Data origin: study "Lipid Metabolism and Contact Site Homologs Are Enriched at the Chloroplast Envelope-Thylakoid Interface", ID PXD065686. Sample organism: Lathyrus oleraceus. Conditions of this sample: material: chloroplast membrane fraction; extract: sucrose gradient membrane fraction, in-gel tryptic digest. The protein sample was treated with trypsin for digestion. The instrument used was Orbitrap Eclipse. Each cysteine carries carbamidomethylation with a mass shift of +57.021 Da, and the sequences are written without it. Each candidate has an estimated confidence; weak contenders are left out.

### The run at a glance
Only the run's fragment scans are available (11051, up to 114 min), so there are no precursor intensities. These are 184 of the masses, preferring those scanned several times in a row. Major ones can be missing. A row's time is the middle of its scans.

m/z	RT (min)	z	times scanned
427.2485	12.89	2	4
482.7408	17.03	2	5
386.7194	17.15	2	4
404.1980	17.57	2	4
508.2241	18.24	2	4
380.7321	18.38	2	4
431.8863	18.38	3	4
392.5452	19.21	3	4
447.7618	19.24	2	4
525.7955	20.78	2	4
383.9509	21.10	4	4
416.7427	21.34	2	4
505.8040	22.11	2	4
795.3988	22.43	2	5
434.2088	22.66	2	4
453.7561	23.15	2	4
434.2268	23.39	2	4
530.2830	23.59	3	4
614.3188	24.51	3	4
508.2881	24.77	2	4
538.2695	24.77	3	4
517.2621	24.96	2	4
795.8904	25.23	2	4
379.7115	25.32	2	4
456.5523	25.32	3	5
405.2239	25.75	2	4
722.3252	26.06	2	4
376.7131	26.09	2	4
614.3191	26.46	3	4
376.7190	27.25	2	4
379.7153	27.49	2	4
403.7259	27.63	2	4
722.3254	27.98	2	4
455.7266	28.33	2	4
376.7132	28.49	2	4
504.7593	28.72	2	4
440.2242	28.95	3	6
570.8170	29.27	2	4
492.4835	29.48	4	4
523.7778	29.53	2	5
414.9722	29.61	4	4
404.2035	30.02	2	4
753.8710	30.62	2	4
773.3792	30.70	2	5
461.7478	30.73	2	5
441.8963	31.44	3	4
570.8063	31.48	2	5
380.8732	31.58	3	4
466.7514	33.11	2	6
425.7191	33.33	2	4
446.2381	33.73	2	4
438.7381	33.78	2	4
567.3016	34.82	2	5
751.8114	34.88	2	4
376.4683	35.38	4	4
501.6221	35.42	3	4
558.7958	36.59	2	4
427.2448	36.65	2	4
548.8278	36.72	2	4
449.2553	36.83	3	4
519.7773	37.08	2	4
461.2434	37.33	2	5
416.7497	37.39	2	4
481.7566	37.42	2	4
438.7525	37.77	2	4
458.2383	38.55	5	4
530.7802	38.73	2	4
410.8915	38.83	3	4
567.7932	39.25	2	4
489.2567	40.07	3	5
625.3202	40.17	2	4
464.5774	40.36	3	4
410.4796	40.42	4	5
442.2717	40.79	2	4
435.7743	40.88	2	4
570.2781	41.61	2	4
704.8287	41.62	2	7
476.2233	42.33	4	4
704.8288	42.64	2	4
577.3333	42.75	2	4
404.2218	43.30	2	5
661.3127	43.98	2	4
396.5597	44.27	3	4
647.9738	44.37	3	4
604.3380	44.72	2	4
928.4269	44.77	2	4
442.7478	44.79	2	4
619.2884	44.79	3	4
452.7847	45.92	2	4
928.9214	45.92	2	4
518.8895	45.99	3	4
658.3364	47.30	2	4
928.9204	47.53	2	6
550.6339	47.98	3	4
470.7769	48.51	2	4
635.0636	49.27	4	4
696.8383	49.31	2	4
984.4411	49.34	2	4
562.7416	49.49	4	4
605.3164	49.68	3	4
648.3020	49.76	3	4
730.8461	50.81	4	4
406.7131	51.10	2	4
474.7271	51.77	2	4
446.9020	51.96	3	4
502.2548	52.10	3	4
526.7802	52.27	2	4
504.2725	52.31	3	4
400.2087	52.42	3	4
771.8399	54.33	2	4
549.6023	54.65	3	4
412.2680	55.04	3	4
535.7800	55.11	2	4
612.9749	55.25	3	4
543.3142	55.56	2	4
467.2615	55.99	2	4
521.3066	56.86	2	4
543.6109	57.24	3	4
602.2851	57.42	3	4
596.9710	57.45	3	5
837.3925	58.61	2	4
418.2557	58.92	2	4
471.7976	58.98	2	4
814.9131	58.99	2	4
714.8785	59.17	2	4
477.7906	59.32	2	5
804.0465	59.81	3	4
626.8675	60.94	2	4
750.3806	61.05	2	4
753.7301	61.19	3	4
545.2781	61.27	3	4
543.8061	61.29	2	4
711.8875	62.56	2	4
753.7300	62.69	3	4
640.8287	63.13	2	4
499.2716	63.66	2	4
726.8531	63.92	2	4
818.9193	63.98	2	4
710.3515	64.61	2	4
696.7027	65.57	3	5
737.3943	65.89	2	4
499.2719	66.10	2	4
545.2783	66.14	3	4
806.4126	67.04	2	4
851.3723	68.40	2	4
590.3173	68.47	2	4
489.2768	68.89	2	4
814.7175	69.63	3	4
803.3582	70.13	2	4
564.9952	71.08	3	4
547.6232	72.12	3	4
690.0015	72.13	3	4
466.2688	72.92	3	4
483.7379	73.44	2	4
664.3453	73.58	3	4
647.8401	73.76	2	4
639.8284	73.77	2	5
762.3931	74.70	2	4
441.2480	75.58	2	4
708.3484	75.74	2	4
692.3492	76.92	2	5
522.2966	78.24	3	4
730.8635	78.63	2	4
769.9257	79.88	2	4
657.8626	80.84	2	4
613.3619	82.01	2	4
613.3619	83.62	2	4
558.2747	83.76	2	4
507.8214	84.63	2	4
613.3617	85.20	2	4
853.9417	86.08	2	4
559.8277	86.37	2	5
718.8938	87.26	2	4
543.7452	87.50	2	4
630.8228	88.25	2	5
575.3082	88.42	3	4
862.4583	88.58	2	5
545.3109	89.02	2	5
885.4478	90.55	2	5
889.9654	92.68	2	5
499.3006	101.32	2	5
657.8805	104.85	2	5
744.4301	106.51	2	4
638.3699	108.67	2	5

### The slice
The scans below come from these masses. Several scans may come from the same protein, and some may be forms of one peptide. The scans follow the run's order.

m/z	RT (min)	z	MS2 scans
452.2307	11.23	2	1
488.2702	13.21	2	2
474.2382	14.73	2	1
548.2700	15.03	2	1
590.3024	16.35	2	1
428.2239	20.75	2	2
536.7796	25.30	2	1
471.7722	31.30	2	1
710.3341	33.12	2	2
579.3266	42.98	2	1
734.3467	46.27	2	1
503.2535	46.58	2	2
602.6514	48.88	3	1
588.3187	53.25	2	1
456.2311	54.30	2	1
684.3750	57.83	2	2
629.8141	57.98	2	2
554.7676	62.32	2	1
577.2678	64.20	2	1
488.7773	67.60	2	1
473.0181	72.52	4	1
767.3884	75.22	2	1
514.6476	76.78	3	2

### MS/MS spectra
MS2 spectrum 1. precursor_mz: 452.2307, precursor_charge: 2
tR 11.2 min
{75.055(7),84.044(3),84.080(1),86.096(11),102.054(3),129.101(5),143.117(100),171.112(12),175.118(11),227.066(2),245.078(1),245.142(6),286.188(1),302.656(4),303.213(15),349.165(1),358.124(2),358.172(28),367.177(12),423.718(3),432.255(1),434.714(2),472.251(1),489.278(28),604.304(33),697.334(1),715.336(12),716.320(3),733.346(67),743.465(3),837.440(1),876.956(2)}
Likeliest peptide: GIEDGEKR [99%]
Source protein: Myelin-associated oligodendrocyte basic protein (KIW84_030383, A0A9D5ATV1)
Labelled peaks: 143.117 = a2, 733.346 = y6, 604.304 = y5, 489.278 = y4, 358.172 = y6-H2O^2+, 303.213 = y2, 367.177 = y6^2+, 715.336 = y6-H2O, 171.112 = b2, 86.096 = immonium L/I, 175.118 = y1, 245.142 = y4^2+, 302.656 = y5^2+, 102.054 = immonium E, 423.718 = y7^2+, 716.320 = y6-NH3, 84.044 = immonium E-H2O, 227.066 = internal ED-H2O, 84.080 = immonium K-NH3, 245.078 = internal ED, 432.255 = y3, 472.251 = y4-NH3, 286.188 = y2-NH3

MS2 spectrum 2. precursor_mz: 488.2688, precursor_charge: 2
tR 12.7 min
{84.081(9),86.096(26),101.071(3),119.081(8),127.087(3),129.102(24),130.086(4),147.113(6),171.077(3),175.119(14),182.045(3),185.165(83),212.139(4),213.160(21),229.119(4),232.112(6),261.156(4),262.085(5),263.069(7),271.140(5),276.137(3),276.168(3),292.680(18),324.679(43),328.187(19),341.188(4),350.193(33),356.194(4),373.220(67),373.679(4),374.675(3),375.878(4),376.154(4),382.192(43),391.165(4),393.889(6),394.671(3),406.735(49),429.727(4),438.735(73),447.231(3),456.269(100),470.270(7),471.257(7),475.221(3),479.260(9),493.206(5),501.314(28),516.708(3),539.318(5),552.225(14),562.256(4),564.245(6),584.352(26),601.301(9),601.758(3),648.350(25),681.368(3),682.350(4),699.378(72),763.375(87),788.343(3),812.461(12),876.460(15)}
Likeliest peptide: VLDM(+15.99)KPTR [99%]
Source protein: Uncharacterized protein (KIW84_054628, A0A9D4WTL2)
Labelled peaks: 456.269 = parent-CH4SO^2+, 763.375 = y6, 185.165 = a2, 438.735 = y7^2+, 699.378 = y6-CH4SO, 373.220 = y3, 406.735 = y7-CH4SO^2+, 324.679 = y5^2+, 382.192 = y6^2+, 350.193 = y6-CH4SO^2+, 501.314 = y4, 584.352 = y5-CH4SO, 86.096 = immonium L/I, 648.350 = y5, 213.160 = b2, 328.187 = b3, 292.680 = y5-CH4SO^2+, 876.460 = y7, 175.119 = y1, 812.461 = y7-CH4SO, 479.260 = parent-H2O^2+, 84.081 = immonium K-NH3, 263.069 = internal DM(+15.99), 539.318 = b5-CH4SO, 429.727 = y7-H2O^2+, 376.154 = internal LDM(+15.99), 391.165 = internal DM(+15.99)K, 373.679 = y6-NH3^2+, 356.194 = y3-NH3, 229.119 = internal LD, 276.137 = internal M(+15.99)K, 475.221 = b4, 276.168 = y2

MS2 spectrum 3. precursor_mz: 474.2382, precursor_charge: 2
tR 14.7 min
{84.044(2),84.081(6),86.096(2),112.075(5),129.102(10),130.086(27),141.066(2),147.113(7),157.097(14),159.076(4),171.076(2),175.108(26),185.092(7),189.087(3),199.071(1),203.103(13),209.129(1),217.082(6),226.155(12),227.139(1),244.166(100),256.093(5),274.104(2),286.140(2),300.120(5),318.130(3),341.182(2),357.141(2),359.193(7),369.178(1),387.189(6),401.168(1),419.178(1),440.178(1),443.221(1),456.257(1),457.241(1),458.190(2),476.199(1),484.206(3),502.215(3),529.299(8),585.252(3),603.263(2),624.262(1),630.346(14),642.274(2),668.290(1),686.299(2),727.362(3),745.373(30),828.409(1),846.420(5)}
Likeliest peptide: TTDTGIDPK [99%]
Source protein: Ycf3-interacting protein 1 (KIW84_043333, A0A9D4XDN6)
Labelled peaks: 244.166 = y2, 745.373 = y7, 130.086 = y1-NH3, 175.108 = a2, 630.346 = y6, 203.103 = b2, 226.155 = y2-H2O, 129.102 = y1-H2O, 529.299 = y5, 147.113 = y1, 359.193 = y3, 185.092 = b2-H2O, 387.189 = internal DTGI, 84.081 = immonium K-NH3, 217.082 = internal TD, 300.120 = b3-H2O, 846.420 = y8, 256.093 = internal DTG-H2O, 159.076 = internal TG, 318.130 = b3, 189.087 = internal TD-CO, 727.362 = y7-H2O, 286.140 = internal GID, 341.182 = y3-H2O, 86.096 = immonium L/I, 141.066 = internal TG-H2O, 458.190 = b5-H2O, 274.104 = internal DTG, 686.299 = b7-H2O, 227.139 = y2-NH3, 476.199 = b5, 419.178 = b4, 199.071 = internal TD-H2O, 828.409 = y8-H2O, 401.168 = b4-H2O

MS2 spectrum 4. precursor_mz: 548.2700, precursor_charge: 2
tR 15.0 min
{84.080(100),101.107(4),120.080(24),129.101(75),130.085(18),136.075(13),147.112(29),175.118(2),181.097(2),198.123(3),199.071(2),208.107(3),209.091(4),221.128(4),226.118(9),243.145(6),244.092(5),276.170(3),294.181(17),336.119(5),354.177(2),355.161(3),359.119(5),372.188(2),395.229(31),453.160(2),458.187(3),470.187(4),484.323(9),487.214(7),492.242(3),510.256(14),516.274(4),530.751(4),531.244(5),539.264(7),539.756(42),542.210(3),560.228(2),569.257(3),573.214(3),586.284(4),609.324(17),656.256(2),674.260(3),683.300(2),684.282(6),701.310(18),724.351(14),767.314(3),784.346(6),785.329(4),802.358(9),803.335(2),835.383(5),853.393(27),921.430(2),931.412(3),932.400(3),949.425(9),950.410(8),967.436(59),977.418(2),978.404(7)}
Likeliest peptide: KNEDVDTFK [99%]
Source protein: Uncharacterized protein (KIW84_042323, A0A9D4XFB2)
Labelled peaks: 84.080 = immonium K-NH3, 129.101 = y1-H2O, 967.436 = y8, 539.756 = parent-NH3^2+, 395.229 = y3, 147.112 = y1, 853.393 = y7, 120.080 = immonium F, 701.310 = b6, 130.085 = y1-NH3, 294.181 = y2, 609.324 = y5, 724.351 = y6, 510.256 = y4, 802.358 = b7, 949.425 = b8, 226.118 = b2-NH3, 950.410 = y8-NH3, 539.264 = parent-H2O^2+, 487.214 = b4, 684.282 = b6-NH3, 784.346 = b7-H2O, 243.145 = b2, 244.092 = internal NE, 835.383 = y7-H2O, 359.119 = internal NED, 586.284 = b5, 101.107 = a1, 470.187 = b4-NH3, 785.329 = b7-NH3, 458.187 = internal NEDV, 932.400 = b8-NH3, 355.161 = b3-NH3, 276.170 = y2-H2O, 492.242 = y4-H2O, 569.257 = b5-NH3, 931.412 = b8-H2O, 372.188 = b3, 354.177 = b3-H2O, 683.300 = b6-H2O, 921.430 = a8

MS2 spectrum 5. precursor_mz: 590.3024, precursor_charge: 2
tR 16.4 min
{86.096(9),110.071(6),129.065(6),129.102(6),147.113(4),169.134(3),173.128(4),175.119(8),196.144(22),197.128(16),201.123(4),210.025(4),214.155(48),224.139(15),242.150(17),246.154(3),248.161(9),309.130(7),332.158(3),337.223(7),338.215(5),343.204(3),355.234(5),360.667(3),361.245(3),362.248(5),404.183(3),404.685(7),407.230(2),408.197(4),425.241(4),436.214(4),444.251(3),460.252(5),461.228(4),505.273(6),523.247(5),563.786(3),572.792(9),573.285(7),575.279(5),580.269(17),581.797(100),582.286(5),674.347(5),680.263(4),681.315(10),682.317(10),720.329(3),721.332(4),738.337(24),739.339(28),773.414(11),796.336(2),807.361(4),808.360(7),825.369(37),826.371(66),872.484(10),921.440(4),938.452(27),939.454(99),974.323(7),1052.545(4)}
Likeliest peptide: QILSGTGSSSSR [99%]
Source protein: Pentatricopeptide repeat-containing protein (KIW84_041768, A0A9D5APR3)
Labelled peaks: 214.155 = a2, 825.369 = y9, 938.452 = y10, 738.337 = y8, 580.269 = y6, 242.150 = b2, 224.139 = b2-H2O, 681.315 = y7, 86.096 = immonium L/I, 175.119 = y1, 337.223 = b3-H2O, 355.234 = b3, 523.247 = y5, 425.241 = b4-NH3, 201.123 = internal LS, 807.361 = y9-H2O, 436.214 = y4, 173.128 = internal LS-CO, 404.183 = y9-H2O^2+, 332.158 = y3-NH3, 360.667 = y8-H2O^2+, 720.329 = y8-H2O

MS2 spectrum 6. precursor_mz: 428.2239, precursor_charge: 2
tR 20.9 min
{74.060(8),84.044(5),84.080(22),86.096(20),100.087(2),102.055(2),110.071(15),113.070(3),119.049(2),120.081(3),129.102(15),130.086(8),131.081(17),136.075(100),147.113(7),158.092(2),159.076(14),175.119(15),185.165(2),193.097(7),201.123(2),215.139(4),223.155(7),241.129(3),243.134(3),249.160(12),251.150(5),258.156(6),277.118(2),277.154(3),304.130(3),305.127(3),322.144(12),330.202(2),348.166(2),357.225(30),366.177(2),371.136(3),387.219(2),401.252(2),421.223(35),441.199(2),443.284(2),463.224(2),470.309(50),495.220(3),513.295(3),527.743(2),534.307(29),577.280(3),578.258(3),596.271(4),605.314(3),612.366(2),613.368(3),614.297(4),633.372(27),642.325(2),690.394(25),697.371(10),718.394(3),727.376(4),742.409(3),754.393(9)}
Likeliest peptide: TGYIVM(+15.99)R [99%]
Source protein: Variant 2 (KIW84_020221, A0A9D4Y6L2)
Labelled peaks: 136.075 = immonium Y, 470.309 = y4-CH4SO, 421.223 = y3, 357.225 = y3-CH4SO, 534.307 = y4, 633.372 = y5-CH4SO, 690.394 = y6-CH4SO, 86.096 = immonium L/I, 131.081 = a2, 175.119 = y1, 159.076 = b2, 249.160 = internal YI-CO, 322.144 = b3, 697.371 = y5, 754.393 = y6, 74.060 = a1, 258.156 = y2-CH4SO, 304.130 = b3-H2O, 305.127 = y2-NH3, 277.154 = internal YI, 158.092 = y1-NH3

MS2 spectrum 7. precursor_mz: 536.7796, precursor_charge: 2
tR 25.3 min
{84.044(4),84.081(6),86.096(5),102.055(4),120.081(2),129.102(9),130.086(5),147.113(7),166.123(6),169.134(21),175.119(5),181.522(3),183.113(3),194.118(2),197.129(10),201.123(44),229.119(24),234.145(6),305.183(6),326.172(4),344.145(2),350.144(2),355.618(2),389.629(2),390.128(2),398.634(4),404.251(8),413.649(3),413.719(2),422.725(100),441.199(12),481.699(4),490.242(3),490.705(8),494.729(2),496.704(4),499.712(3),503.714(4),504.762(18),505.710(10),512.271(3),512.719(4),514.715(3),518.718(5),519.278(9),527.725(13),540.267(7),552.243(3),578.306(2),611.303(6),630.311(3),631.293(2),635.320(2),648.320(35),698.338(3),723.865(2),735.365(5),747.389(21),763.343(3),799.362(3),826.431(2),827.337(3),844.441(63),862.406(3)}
Likeliest peptide: VEPVEDVASK [99%]
Source protein: RCK N-terminal domain-containing protein (KIW84_063574, A0A9D4W978)
Labelled peaks: 422.725 = y8^2+, 844.441 = y8, 201.123 = a2, 648.320 = y6, 229.119 = b2, 169.134 = internal PV-CO, 747.389 = y7, 441.199 = internal PVED, 197.129 = internal PV, 519.278 = y5, 129.102 = y1-H2O, 404.251 = y4, 540.267 = internal PVEDV, 147.113 = y1, 234.145 = y2, 84.081 = immonium K-NH3, 305.183 = y3, 611.303 = internal PVEDVA, 130.086 = y1-NH3, 84.044 = immonium E-H2O, 326.172 = b3, 102.055 = immonium E, 630.311 = y6-H2O, 344.145 = internal VED, 631.293 = y6-NH3, 413.719 = y8-H2O^2+, 826.431 = y8-H2O

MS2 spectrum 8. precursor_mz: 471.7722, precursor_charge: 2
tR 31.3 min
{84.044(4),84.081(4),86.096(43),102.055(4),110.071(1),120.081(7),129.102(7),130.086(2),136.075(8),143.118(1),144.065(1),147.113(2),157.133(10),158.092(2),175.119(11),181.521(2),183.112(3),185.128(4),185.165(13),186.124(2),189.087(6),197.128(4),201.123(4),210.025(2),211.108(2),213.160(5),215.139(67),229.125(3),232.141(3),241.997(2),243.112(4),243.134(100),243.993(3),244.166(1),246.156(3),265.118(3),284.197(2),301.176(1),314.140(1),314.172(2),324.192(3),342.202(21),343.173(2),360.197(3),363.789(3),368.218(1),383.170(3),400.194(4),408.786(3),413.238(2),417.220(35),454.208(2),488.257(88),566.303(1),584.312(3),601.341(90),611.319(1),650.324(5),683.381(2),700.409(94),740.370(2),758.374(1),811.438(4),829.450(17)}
Likeliest peptide: LEVLAGNAR [99%]
Source protein: Variant 2 (KIW84_020221, A0A9D4Y6L2)
Labelled peaks: 243.134 = b2, 700.409 = y7, 601.341 = y6, 488.257 = y5, 215.139 = a2, 86.096 = immonium L/I, 417.220 = y4, 342.202 = b3, 829.450 = y8, 185.165 = internal VL-CO, 175.119 = y1, 157.133 = internal LA-CO, 213.160 = internal VL, 102.055 = immonium E, 84.044 = immonium E-H2O, 811.438 = y8-H2O, 185.128 = internal LA, 400.194 = y4-NH3, 324.192 = b3-H2O, 584.312 = y6-NH3, 246.156 = y2, 360.197 = y3, 158.092 = y1-NH3, 343.173 = y3-NH3, 683.381 = y7-NH3, 413.238 = internal EVLA, 284.197 = internal VLA, 301.176 = y6^2+

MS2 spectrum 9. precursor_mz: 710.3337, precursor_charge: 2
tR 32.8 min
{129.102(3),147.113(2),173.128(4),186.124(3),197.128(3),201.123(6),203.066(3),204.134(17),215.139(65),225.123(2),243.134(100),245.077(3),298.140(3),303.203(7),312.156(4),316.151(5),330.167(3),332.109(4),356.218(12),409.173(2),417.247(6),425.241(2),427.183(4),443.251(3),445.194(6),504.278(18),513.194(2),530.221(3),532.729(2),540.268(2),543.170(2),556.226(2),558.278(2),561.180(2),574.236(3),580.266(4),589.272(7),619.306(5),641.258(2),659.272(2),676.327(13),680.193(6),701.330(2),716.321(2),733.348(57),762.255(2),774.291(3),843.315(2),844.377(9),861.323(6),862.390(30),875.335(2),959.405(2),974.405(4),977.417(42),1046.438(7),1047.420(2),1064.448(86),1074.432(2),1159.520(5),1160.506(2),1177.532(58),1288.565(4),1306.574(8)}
Likeliest peptide: IELSDEGGDSNVGK [99%]
Source protein: Protein RETICULATA, chloroplastic (KIW84_034296, A0A9D4Y2F9)
Labelled peaks: 243.134 = b2, 1064.448 = y11, 215.139 = a2, 1177.532 = y12, 733.348 = y8, 977.417 = y10, 862.390 = y9, 504.278 = y5, 204.134 = y2, 676.327 = y7, 356.218 = b3, 844.377 = y9-H2O, 1306.574 = y13, 1046.438 = y11-H2O, 303.203 = y3, 589.272 = y12^2+, 201.123 = internal LS, 417.247 = y4, 445.194 = internal ELSD, 1159.520 = y12-H2O, 619.306 = y6, 316.151 = internal LSD, 173.128 = internal LS-CO, 332.109 = internal SDE, 580.266 = y12-H2O^2+, 1288.565 = y13-H2O, 312.156 = internal ELS-H2O, 245.077 = internal DE, 298.140 = internal LSD-H2O, 443.251 = b4, 203.066 = internal SD, 330.167 = internal ELS, 129.102 = y1-H2O, 186.124 = y2-H2O, 1047.420 = y11-NH3, 558.278 = b5, 959.405 = y10-H2O, 701.330 = parent-H2O^2+, 147.113 = y1, 716.321 = y8-NH3, 540.268 = b5-H2O, 1160.506 = y12-NH3, 225.123 = b2-H2O, 425.241 = b4-H2O, 532.729 = y11^2+

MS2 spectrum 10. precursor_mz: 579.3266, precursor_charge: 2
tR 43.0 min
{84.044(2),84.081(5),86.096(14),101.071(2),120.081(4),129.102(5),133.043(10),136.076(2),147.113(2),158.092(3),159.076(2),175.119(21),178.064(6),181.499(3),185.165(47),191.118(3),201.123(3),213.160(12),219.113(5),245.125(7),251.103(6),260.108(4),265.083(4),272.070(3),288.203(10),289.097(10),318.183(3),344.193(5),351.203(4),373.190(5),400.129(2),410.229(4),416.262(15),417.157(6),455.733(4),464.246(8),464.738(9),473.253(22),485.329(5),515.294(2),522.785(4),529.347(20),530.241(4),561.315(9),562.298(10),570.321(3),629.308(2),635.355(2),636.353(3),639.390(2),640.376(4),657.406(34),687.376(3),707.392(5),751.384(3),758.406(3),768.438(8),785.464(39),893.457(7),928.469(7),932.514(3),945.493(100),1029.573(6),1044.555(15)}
Likeliest peptide: IVCQQLQLR [99%]
Source protein: Pentatricopeptide repeat-containing protein (KIW84_041768, A0A9D5APR3)
Labelled peaks: 945.493 = y7, 185.165 = a2, 785.464 = y6, 657.406 = y5, 473.253 = y7^2+, 175.119 = y1, 529.347 = y4, 1044.555 = y8, 416.262 = y3, 86.096 = immonium L/I, 213.160 = b2, 133.043 = immonium C(cam), 289.097 = internal CQ, 288.203 = y2, 464.738 = y7-NH3^2+, 768.438 = y6-NH3, 928.469 = y7-NH3, 417.157 = internal CQQ, 373.190 = b3, 260.108 = internal VC, 522.785 = y8^2+, 530.241 = internal CQQL, 640.376 = y5-NH3, 158.092 = y1-NH3, 570.321 = parent-H2O^2+, 84.044 = immonium Q-NH3, 629.308 = b5, 101.071 = immonium Q

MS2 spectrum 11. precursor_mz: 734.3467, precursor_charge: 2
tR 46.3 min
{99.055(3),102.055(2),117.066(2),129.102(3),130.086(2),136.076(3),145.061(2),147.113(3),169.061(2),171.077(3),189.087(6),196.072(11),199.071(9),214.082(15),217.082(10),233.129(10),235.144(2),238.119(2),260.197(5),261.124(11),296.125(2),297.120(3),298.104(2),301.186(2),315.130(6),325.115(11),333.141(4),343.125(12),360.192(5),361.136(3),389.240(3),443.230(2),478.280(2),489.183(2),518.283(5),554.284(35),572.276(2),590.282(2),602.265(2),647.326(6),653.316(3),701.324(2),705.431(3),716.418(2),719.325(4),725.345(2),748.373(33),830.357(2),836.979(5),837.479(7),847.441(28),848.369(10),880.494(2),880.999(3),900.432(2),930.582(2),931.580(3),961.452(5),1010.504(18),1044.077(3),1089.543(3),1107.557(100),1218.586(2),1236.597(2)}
Likeliest peptide: GSSEPYVTEEELK [99%]
Source protein: Variant 2 (KIW84_020221, A0A9D4Y6L2)
Labelled peaks: 1107.557 = y9, 554.284 = y9^2+, 748.373 = y6, 847.441 = y7, 1010.504 = y8, 214.082 = b3-H2O, 343.125 = b4-H2O, 261.124 = internal PY, 217.082 = internal SE, 233.129 = internal PY-CO, 199.071 = internal SE-H2O, 647.326 = y5, 189.087 = internal SE-CO, 518.283 = y4, 360.192 = internal PYV, 260.197 = y2, 719.325 = internal PYVTEE, 333.141 = a4, 361.136 = b4, 136.076 = immonium Y, 1089.543 = y9-H2O, 653.316 = y11-H2O^2+, 147.113 = y1, 389.240 = y3, 129.102 = y1-H2O, 1218.586 = y10-H2O, 489.183 = internal TEEE, 145.061 = b2, 590.282 = internal PYVTE, 1236.597 = y10, 725.345 = parent-H2O^2+, 102.055 = immonium E, 130.086 = y1-NH3, 117.066 = a2

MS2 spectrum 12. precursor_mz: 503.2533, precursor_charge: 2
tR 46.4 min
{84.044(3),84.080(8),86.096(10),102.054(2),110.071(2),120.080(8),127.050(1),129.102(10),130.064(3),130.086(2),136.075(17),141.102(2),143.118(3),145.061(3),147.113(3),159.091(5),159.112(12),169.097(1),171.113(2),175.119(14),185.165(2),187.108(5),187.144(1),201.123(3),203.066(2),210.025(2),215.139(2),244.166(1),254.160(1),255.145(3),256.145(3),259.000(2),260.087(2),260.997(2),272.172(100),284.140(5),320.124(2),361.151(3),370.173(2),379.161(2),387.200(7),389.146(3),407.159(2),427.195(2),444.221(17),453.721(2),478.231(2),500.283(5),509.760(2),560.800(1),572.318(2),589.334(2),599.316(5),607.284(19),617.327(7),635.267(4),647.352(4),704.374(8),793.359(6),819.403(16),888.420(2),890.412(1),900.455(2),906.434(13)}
Likeliest peptide: VSN(+0.98)GFLDPR [99%]
Source protein: Uncharacterized protein (KIW84_042323, A0A9D4XFB2)
Labelled peaks: 272.172 = y2, 819.403 = y7, 175.119 = y1, 906.434 = y8, 159.112 = a2, 86.096 = immonium L/I, 704.374 = y6, 120.080 = immonium F, 387.200 = y3, 187.108 = b2, 500.283 = y4, 647.352 = y5, 255.145 = y2-NH3, 407.159 = internal SN(+0.98)GF, 888.420 = y8-H2O, 320.124 = internal N(+0.98)GF, 370.173 = y3-NH3, 260.087 = internal SN(+0.98)G, 203.066 = internal SN(+0.98), 453.721 = y8^2+, 169.097 = b2-H2O, 254.160 = y2-H2O

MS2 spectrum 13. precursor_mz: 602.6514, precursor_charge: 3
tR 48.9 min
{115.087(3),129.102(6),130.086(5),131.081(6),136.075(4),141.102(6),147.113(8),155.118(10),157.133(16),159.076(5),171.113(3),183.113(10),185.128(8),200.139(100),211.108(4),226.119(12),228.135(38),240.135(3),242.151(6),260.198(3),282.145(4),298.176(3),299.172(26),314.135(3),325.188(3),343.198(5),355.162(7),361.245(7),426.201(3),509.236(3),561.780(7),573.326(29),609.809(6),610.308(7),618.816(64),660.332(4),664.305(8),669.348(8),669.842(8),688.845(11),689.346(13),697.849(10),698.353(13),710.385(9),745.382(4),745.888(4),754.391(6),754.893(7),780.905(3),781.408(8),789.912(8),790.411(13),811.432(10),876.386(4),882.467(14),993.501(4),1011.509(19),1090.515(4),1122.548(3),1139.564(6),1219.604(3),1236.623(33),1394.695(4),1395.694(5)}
Likeliest peptide: NIAIGTPQEATHPDTLK [99%]
Source protein: Probable aquaporin TIP-type (tip1-1, Q9XGG6)
Labelled peaks: 200.139 = a2, 618.816 = y11^2+, 228.135 = b2, 1236.623 = y11, 573.326 = y5, 299.172 = b3, 1011.509 = y9, 157.133 = internal IA-CO, 882.467 = y8, 689.346 = y13-H2O^2+ 13C, 790.411 = y15^2+ 13C, 698.353 = y13^2+ 13C, 226.119 = internal PQ, 688.845 = y13-H2O^2+, 697.849 = y13^2+, 811.432 = y7, 710.385 = y6, 147.113 = y1, 789.912 = y15^2+, 185.128 = internal IA, 664.305 = internal PQEATH, 754.893 = y14^2+ 13C, 355.162 = internal PQE, 610.308 = y11-NH3^2+, 361.245 = y3, 561.780 = y10-NH3^2+, 754.391 = y14^2+, 129.102 = y1-H2O, 242.151 = internal AIG, 609.809 = y11-H2O^2+, 1139.564 = y10, 131.081 = internal GT-CO, 343.198 = internal AIGT, 159.076 = internal GT, 130.086 = y1-NH3, 1395.694 = y13 13C, 660.332 = y12-H2O^2+, 211.108 = b2-NH3, 1394.695 = y13, 745.888 = y14-H2O^2+ 13C, 993.501 = y9-H2O, 745.382 = y14-H2O^2+, 282.145 = b3-NH3, 780.905 = y15-H2O^2+, 260.198 = y2, 1122.548 = y10-NH3, 314.135 = internal PDT, 426.201 = internal PQEA, 171.113 = internal IG, 1219.604 = y11-NH3

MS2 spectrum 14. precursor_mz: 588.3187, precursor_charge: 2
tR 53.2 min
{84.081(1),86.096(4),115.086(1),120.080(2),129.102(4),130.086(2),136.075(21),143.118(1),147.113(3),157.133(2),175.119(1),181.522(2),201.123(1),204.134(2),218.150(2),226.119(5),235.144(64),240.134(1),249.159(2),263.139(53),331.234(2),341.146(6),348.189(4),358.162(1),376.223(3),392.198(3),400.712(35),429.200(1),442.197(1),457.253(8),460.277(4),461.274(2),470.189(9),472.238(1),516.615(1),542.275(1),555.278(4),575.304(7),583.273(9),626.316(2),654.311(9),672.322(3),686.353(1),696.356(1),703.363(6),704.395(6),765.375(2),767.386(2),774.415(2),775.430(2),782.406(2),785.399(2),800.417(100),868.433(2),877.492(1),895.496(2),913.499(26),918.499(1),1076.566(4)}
Likeliest peptide: VYLPQDELAK [99%]
Source protein: 15-cis-phytoene synthase (KIW84_055405, A0A9D4WVP3)
Labelled peaks: 800.417 = y7, 235.144 = a2, 263.139 = b2, 400.712 = y7^2+, 913.499 = y8, 136.075 = immonium Y, 470.189 = internal PQDE, 583.273 = internal PQDEL, 654.311 = internal PQDELA, 457.253 = y8^2+, 575.304 = y5, 703.363 = y6, 341.146 = internal PQD, 226.119 = internal PQ, 460.277 = y4, 129.102 = y1-H2O, 86.096 = immonium L/I, 1076.566 = y9, 147.113 = y1, 376.223 = b3, 392.198 = y7-NH3^2+, 331.234 = y3, 130.086 = y1-NH3, 782.406 = y7-H2O, 218.150 = y2, 895.496 = y8-H2O, 358.162 = internal DEL, 201.123 = y2-NH3, 84.081 = immonium K-NH3, 429.200 = internal DELA

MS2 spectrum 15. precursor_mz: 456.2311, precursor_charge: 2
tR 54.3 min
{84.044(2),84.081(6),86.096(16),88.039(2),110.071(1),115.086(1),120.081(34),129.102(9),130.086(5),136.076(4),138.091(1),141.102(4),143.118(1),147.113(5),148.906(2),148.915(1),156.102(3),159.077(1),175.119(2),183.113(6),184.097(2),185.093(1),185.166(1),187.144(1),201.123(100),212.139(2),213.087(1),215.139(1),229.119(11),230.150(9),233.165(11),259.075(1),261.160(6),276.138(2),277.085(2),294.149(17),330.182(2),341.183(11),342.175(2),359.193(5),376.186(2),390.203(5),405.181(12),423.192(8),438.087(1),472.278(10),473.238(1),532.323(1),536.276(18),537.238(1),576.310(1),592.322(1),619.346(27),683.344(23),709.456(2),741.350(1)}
Likeliest peptide: DLFLEM(+15.99)K [99%]
Source protein: Pentatricopeptide repeat-containing protein (KIW84_041768, A0A9D5APR3)
Labelled peaks: 201.123 = a2, 120.081 = immonium F, 619.346 = y5-CH4SO, 683.344 = y5, 536.276 = y4, 294.149 = y2, 86.096 = immonium L/I, 405.181 = y3-H2O, 233.165 = internal LF-CO, 229.119 = b2, 472.278 = y4-CH4SO, 129.102 = y1-H2O, 230.150 = y2-CH4SO, 423.192 = y3, 261.160 = internal LF, 84.081 = immonium K-NH3, 147.113 = y1, 130.086 = y1-NH3, 359.193 = y3-CH4SO, 390.203 = y6-NH3^2+, 277.085 = internal EM(+15.99), 342.175 = y5^2+, 84.044 = immonium E-H2O, 276.138 = y2-H2O, 376.186 = b3, 88.039 = a1, 537.238 = internal FLEM(+15.99), 259.075 = internal EM(+15.99)-H2O

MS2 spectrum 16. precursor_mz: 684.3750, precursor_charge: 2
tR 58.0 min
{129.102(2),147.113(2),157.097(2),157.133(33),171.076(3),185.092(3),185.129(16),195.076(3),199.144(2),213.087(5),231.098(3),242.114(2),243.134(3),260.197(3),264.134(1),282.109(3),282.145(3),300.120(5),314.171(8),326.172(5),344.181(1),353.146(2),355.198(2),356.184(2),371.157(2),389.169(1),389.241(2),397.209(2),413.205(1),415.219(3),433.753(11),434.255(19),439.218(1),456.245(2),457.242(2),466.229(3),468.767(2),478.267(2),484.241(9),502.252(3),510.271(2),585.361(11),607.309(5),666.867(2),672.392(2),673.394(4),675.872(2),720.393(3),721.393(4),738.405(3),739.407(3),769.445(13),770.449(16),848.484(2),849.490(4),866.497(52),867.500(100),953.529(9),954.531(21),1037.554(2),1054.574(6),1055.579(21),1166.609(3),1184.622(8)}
Likeliest peptide: ALETSPPSPVELK [99%]
Source protein: Uncharacterized protein (KIW84_030090, A0A9D5AYX4)
Labelled peaks: 866.497 = y8, 157.133 = a2, 185.129 = b2, 769.445 = y7, 433.753 = y8^2+, 585.361 = y5, 484.241 = b5-H2O, 953.529 = y9, 314.171 = b3, 1054.574 = y10, 607.309 = internal PPSPVE, 326.172 = internal PVE, 213.087 = internal ET-H2O, 260.197 = y2, 243.134 = internal LE, 185.092 = internal SP, 282.145 = internal SPP, 502.252 = b5, 231.098 = internal ET, 415.219 = b4, 147.113 = y1, 848.484 = y8-H2O, 397.209 = b4-H2O, 478.267 = internal PPSPV, 672.392 = y6, 129.102 = y1-H2O, 157.097 = internal SP-CO, 389.241 = y3, 1037.554 = y10-NH3, 413.205 = internal SPVE, 264.134 = internal SPP-H2O, 344.181 = internal LET

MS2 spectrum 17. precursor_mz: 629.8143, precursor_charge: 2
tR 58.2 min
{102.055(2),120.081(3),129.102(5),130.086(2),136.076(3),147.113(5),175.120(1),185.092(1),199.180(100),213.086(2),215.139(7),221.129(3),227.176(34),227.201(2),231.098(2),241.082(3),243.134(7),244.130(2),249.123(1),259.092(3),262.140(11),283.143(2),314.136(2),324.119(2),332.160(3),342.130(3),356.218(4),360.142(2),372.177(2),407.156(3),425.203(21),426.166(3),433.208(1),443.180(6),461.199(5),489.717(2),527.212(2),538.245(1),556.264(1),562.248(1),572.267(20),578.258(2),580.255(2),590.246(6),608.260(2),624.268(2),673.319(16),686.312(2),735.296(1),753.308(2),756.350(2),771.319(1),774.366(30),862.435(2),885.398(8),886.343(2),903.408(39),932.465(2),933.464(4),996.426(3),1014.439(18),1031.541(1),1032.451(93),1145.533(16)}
Likeliest peptide: LLEETTFYDK [99%]
Source protein: Uncharacterized protein (KIW84_042323, A0A9D4XFB2)
Labelled peaks: 199.180 = a2, 1032.451 = y8, 903.408 = y7, 227.176 = b2, 774.366 = y6, 425.203 = y3, 572.267 = y4, 1014.439 = y8-H2O, 1145.533 = y9, 673.319 = y5, 262.140 = y2, 885.398 = y7-H2O, 215.139 = internal LE-CO, 243.134 = internal LE, 147.113 = y1, 129.102 = y1-H2O, 356.218 = b3, 120.081 = immonium F, 136.076 = immonium Y, 259.092 = internal EE, 426.166 = internal FYD, 342.130 = internal EET-H2O, 241.082 = internal EE-H2O, 221.129 = internal TF-CO, 130.086 = y1-NH3, 527.212 = internal TFYD, 231.098 = internal ET, 244.130 = y2-H2O, 372.177 = internal LEE, 756.350 = y6-H2O, 213.086 = internal ET-H2O, 360.142 = internal EET, 102.055 = immonium E, 249.123 = internal TF

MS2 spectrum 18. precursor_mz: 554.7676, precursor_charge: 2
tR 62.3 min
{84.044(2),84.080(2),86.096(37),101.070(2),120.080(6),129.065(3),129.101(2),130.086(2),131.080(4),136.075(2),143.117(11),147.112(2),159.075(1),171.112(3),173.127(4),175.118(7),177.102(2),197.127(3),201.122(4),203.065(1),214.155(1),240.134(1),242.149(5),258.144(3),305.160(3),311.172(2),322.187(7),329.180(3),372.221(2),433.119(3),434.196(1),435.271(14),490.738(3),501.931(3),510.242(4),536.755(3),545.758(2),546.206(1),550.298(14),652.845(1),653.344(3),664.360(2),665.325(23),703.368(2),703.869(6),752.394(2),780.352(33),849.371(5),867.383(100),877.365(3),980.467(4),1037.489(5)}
Likeliest peptide: AGLSDDDIFR [99%]
Source protein: 15-cis-phytoene synthase (KIW84_055405, A0A9D4WVP3)
Labelled peaks: 867.383 = y7, 86.096 = immonium L/I, 780.352 = y6, 665.325 = y5, 550.298 = y4, 435.271 = y3, 143.117 = internal GL-CO, 322.187 = y2, 175.118 = y1, 120.080 = immonium F, 1037.489 = y9, 849.371 = y7-H2O, 242.149 = b3, 980.467 = y8, 201.122 = internal LS, 510.242 = y9-H2O^2+, 173.127 = internal LS-CO, 129.065 = b2, 329.180 = b4, 433.119 = internal SDDD, 305.160 = y2-NH3, 171.112 = internal GL, 490.738 = y8^2+, 258.144 = internal GLS, 101.070 = a2, 545.758 = parent-H2O^2+, 311.172 = b4-H2O, 203.065 = internal SD, 434.196 = y7^2+, 214.155 = a3, 240.134 = internal GLS-H2O

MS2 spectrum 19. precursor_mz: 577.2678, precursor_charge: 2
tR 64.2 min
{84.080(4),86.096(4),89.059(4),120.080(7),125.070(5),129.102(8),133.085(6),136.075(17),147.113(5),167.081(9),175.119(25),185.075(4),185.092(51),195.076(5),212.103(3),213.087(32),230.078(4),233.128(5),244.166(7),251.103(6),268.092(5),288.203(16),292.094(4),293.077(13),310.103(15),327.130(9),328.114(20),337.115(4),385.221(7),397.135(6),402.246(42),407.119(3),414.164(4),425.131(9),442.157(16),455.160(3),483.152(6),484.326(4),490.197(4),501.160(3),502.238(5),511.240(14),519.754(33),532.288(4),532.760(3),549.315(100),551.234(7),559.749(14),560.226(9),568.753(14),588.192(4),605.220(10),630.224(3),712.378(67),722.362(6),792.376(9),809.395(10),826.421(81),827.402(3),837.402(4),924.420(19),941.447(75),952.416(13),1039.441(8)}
Likeliest peptide: DPDNYFNIR [99%]
Source protein: Chromophore lyase CRL, chloroplastic (KIW84_051812, A0A9D4WL17)
Labelled peaks: 549.315 = y4, 826.421 = y6, 941.447 = y7, 712.378 = y5, 185.092 = a2, 402.246 = y3, 519.754 = y8^2+, 213.087 = b2, 175.119 = y1, 328.114 = b3, 924.420 = y7-NH3, 136.075 = immonium Y, 288.203 = y2, 442.157 = b4, 310.103 = b3-H2O, 568.753 = parent-NH3^2+, 511.240 = y8-NH3^2+, 605.220 = b5, 809.395 = y6-NH3, 425.131 = b4-NH3, 327.130 = internal PDN, 385.221 = y3-NH3, 120.080 = immonium F, 195.076 = b2-H2O, 532.288 = y4-NH3, 490.197 = internal PDNY, 86.096 = immonium L/I, 230.078 = internal DN, 588.192 = b5-NH3, 414.164 = a4

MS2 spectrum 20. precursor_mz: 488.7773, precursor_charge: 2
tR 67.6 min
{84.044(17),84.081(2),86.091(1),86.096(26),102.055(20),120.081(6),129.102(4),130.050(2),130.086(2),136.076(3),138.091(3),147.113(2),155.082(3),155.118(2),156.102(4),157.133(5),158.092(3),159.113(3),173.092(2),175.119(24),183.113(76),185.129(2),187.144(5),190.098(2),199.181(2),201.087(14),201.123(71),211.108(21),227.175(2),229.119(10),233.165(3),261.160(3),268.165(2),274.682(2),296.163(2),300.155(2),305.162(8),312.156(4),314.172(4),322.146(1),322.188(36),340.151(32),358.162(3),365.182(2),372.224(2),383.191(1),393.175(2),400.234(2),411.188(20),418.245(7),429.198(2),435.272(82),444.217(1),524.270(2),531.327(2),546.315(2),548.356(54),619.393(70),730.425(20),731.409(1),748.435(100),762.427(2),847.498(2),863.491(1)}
Likeliest peptide: EVEAILFR [99%]
Source protein: Pentatricopeptide repeat-containing protein (KIW84_041768, A0A9D5APR3)
Labelled peaks: 748.435 = y6, 435.272 = y3, 201.123 = a2, 619.393 = y5, 548.356 = y4, 322.188 = y2, 340.151 = b3-H2O, 86.096 = immonium L/I, 175.119 = y1, 211.108 = b2-H2O, 730.425 = y6-H2O, 102.055 = a1, 411.188 = b4-H2O, 84.044 = immonium E-H2O, 201.087 = internal EA, 229.119 = b2, 305.162 = y2-NH3, 418.245 = y3-NH3, 120.081 = immonium F, 157.133 = internal AI-CO, 314.172 = internal EAI, 358.162 = b3, 158.092 = y1-NH3, 233.165 = internal LF-CO, 261.160 = internal LF, 173.092 = internal EA-CO, 847.498 = y7, 185.129 = internal AI, 296.163 = internal EAI-H2O, 227.175 = internal IL, 531.327 = y4-NH3, 524.270 = b5-H2O, 199.181 = internal IL-CO, 274.682 = y4^2+, 300.155 = internal VEA, 429.198 = b4, 731.409 = y6-NH3

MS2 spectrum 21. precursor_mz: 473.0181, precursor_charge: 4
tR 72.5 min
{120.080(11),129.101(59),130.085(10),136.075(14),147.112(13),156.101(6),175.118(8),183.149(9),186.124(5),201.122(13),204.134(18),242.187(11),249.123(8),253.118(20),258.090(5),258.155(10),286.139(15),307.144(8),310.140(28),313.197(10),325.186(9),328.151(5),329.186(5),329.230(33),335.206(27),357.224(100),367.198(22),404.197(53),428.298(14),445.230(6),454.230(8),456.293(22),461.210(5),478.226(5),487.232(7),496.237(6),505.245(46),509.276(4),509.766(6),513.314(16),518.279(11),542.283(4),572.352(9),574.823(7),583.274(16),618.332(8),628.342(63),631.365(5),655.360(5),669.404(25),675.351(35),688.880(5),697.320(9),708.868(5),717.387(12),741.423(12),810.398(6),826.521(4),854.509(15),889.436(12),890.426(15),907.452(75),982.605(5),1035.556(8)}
Likeliest peptide: RTVVGDLLKPLNSEYGK [99%]
Source protein: Photosystem II reaction center protein H (psbH, D5MAL9)
Labelled peaks: 357.224 = b3, 907.452 = y8, 628.342 = b6, 129.101 = y1-H2O, 329.230 = a3, 367.198 = y3, 456.293 = b4, 204.134 = y2, 513.314 = b5, 583.274 = y5, 854.509 = b8, 890.426 = y8-NH3, 286.139 = internal GDL, 428.298 = a4, 136.075 = immonium Y, 147.112 = y1, 201.122 = internal TV, 717.387 = y13^2+, 741.423 = b7, 889.436 = y8-H2O, 242.187 = internal LK, 518.279 = y9^2+, 258.155 = b2, 130.085 = y1-NH3, 325.186 = internal PLN, 697.320 = y6, 1035.556 = y9, 454.230 = y8^2+, 574.823 = y10^2+, 496.237 = y4, 445.230 = y8-H2O^2+, 509.766 = y9-NH3^2+, 810.398 = y7, 708.868 = y13-NH3^2+, 478.226 = y4-H2O, 688.880 = y12^2+, 982.605 = b9, 631.365 = y11^2+, 186.124 = y2-H2O, 509.276 = y9-H2O^2+

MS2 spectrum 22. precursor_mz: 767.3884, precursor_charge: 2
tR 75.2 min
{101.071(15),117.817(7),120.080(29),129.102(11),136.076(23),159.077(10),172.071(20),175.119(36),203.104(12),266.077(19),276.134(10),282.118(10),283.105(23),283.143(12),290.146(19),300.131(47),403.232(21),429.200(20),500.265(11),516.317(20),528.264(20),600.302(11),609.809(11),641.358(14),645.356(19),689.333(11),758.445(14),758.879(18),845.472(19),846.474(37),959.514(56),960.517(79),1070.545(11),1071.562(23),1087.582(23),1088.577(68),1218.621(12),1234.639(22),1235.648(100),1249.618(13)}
Likeliest peptide: NGQFQNSLELLDR [99%]
Source protein: Pentatricopeptide repeat-containing protein (KIW84_041768, A0A9D5APR3)
Labelled peaks: 959.514 = y8, 300.131 = b3, 175.119 = y1, 120.080 = immonium F, 283.105 = b3-NH3, 1087.582 = y9, 1234.639 = y10, 403.232 = y3, 172.071 = b2, 516.317 = y4, 645.356 = y5, 845.472 = y7, 290.146 = y2, 758.879 = parent-NH3^2+, 101.071 = immonium Q, 758.445 = y6, 1070.545 = y9-NH3, 276.134 = internal QF, 282.118 = b3-H2O

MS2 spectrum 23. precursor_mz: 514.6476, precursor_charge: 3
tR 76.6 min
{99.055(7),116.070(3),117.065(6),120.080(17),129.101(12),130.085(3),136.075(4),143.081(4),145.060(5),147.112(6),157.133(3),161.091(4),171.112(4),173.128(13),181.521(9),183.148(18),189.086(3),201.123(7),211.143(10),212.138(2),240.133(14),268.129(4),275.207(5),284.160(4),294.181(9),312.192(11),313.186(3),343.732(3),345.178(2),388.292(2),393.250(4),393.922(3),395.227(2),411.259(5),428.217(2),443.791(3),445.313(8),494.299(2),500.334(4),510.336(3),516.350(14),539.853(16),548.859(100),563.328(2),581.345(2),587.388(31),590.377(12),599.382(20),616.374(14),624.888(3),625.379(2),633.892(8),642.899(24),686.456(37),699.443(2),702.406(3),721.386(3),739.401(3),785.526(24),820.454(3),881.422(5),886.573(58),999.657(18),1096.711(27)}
Likeliest peptide: GSLSTPLTVVAAGLKK [99%]
Source protein: Uncharacterized protein (KIW84_076842, A0A9D4VZA9)
Labelled peaks: 548.859 = y11^2+, 886.573 = y9, 686.456 = y7, 587.388 = y6, 1096.711 = y11, 785.526 = y8, 642.899 = y13^2+, 599.382 = y12^2+, 183.148 = internal PL-CO, 999.657 = y10, 539.853 = y11-H2O^2+, 240.133 = b3-H2O, 516.350 = y5, 173.128 = internal SL-CO, 129.101 = y1-H2O, 590.377 = y12-H2O^2+, 312.192 = internal TPL, 211.143 = internal PL, 294.181 = internal TPL-H2O, 445.313 = y4, 633.892 = y13-H2O^2+, 201.123 = internal SL, 147.112 = y1, 117.065 = a2, 275.207 = y2, 145.060 = b2, 411.259 = internal PLTV, 161.091 = internal ST-CO, 143.081 = internal AA, 171.112 = internal VA, 500.334 = y10^2+, 189.086 = internal ST, 739.401 = b8-H2O, 343.732 = y7^2+, 443.791 = y9^2+, 130.085 = y1-NH3, 313.186 = internal AAGL, 428.217 = b5-H2O, 345.178 = b4, 388.292 = y3, 699.443 = y14^2+

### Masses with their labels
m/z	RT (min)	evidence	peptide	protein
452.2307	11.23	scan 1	GIEDGEKR	Myelin-associated oligodendrocyte basic protein (A0A9D5ATV1)
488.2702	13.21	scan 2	VLDM(+15.99)KPTR	Uncharacterized protein (A0A9D4WTL2)
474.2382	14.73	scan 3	TTDTGIDPK	Ycf3-interacting protein 1 (A0A9D4XDN6)
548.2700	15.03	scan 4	KNEDVDTFK	Uncharacterized protein (A0A9D4XFB2)
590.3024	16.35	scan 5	QILSGTGSSSSR	Pentatricopeptide repeat-containing protein (A0A9D5APR3)
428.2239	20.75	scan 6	TGYIVM(+15.99)R	Variant 2 (A0A9D4Y6L2)
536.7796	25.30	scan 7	VEPVEDVASK	RCK N-terminal domain-containing protein (A0A9D4W978)
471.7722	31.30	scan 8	LEVLAGNAR	Variant 2 (A0A9D4Y6L2)
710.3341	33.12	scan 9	IELSDEGGDSNVGK	Protein RETICULATA, chloroplastic (A0A9D4Y2F9)
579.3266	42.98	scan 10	IVCQQLQLR	Pentatricopeptide repeat-containing protein (A0A9D5APR3)
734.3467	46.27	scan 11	GSSEPYVTEEELK	Variant 2 (A0A9D4Y6L2)
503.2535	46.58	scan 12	VSN(+0.98)GFLDPR	Uncharacterized protein (A0A9D4XFB2)
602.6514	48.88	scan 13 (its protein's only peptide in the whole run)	NIAIGTPQEATHPDTLK	tip1-1 (rests on one peptide)
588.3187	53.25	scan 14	VYLPQDELAK	15-cis-phytoene synthase (A0A9D4WVP3)
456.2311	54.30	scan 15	DLFLEM(+15.99)K	Pentatricopeptide repeat-containing protein (A0A9D5APR3)
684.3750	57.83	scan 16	ALETSPPSPVELK	Uncharacterized protein (A0A9D5AYX4)
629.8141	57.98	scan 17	LLEETTFYDK	Uncharacterized protein (A0A9D4XFB2)
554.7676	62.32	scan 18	AGLSDDDIFR	15-cis-phytoene synthase (A0A9D4WVP3)
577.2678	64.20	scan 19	DPDNYFNIR	Chromophore lyase CRL, chloroplastic (A0A9D4WL17)
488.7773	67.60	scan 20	EVEAILFR	Pentatricopeptide repeat-containing protein (A0A9D5APR3)
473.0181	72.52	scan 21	RTVVGDLLKPLNSEYGK	psbH
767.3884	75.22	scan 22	NGQFQNSLELLDR	Pentatricopeptide repeat-containing protein (A0A9D5APR3)
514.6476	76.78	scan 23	GSLSTPLTVVAAGLKK	Uncharacterized protein (A0A9D4VZA9)

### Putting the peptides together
- Scans 4, 12 and 17: 3 peptides of Uncharacterized protein (KIW84_042323, A0A9D4XFB2). These scans cover residues 90-98, 216-224 and 226-235 of its 251 residues.
- Scans 5, 10, 15, 20 and 22: 5 peptides of Pentatricopeptide repeat-containing protein (KIW84_041768, A0A9D5APR3). These scans cover residues 186-198, 370-376, 507-514 and 791-811 of its 861 residues.
- Scans 6, 8 and 11: 3 peptides of Variant 2 (KIW84_020221, A0A9D4Y6L2). These scans cover residues 321-333, 504-510 and 592-600 of its 673 residues.
- Scans 14 and 18: 2 peptides of 15-cis-phytoene synthase (KIW84_055405, A0A9D4WVP3). These scans cover residues 353-372 of its 469 residues.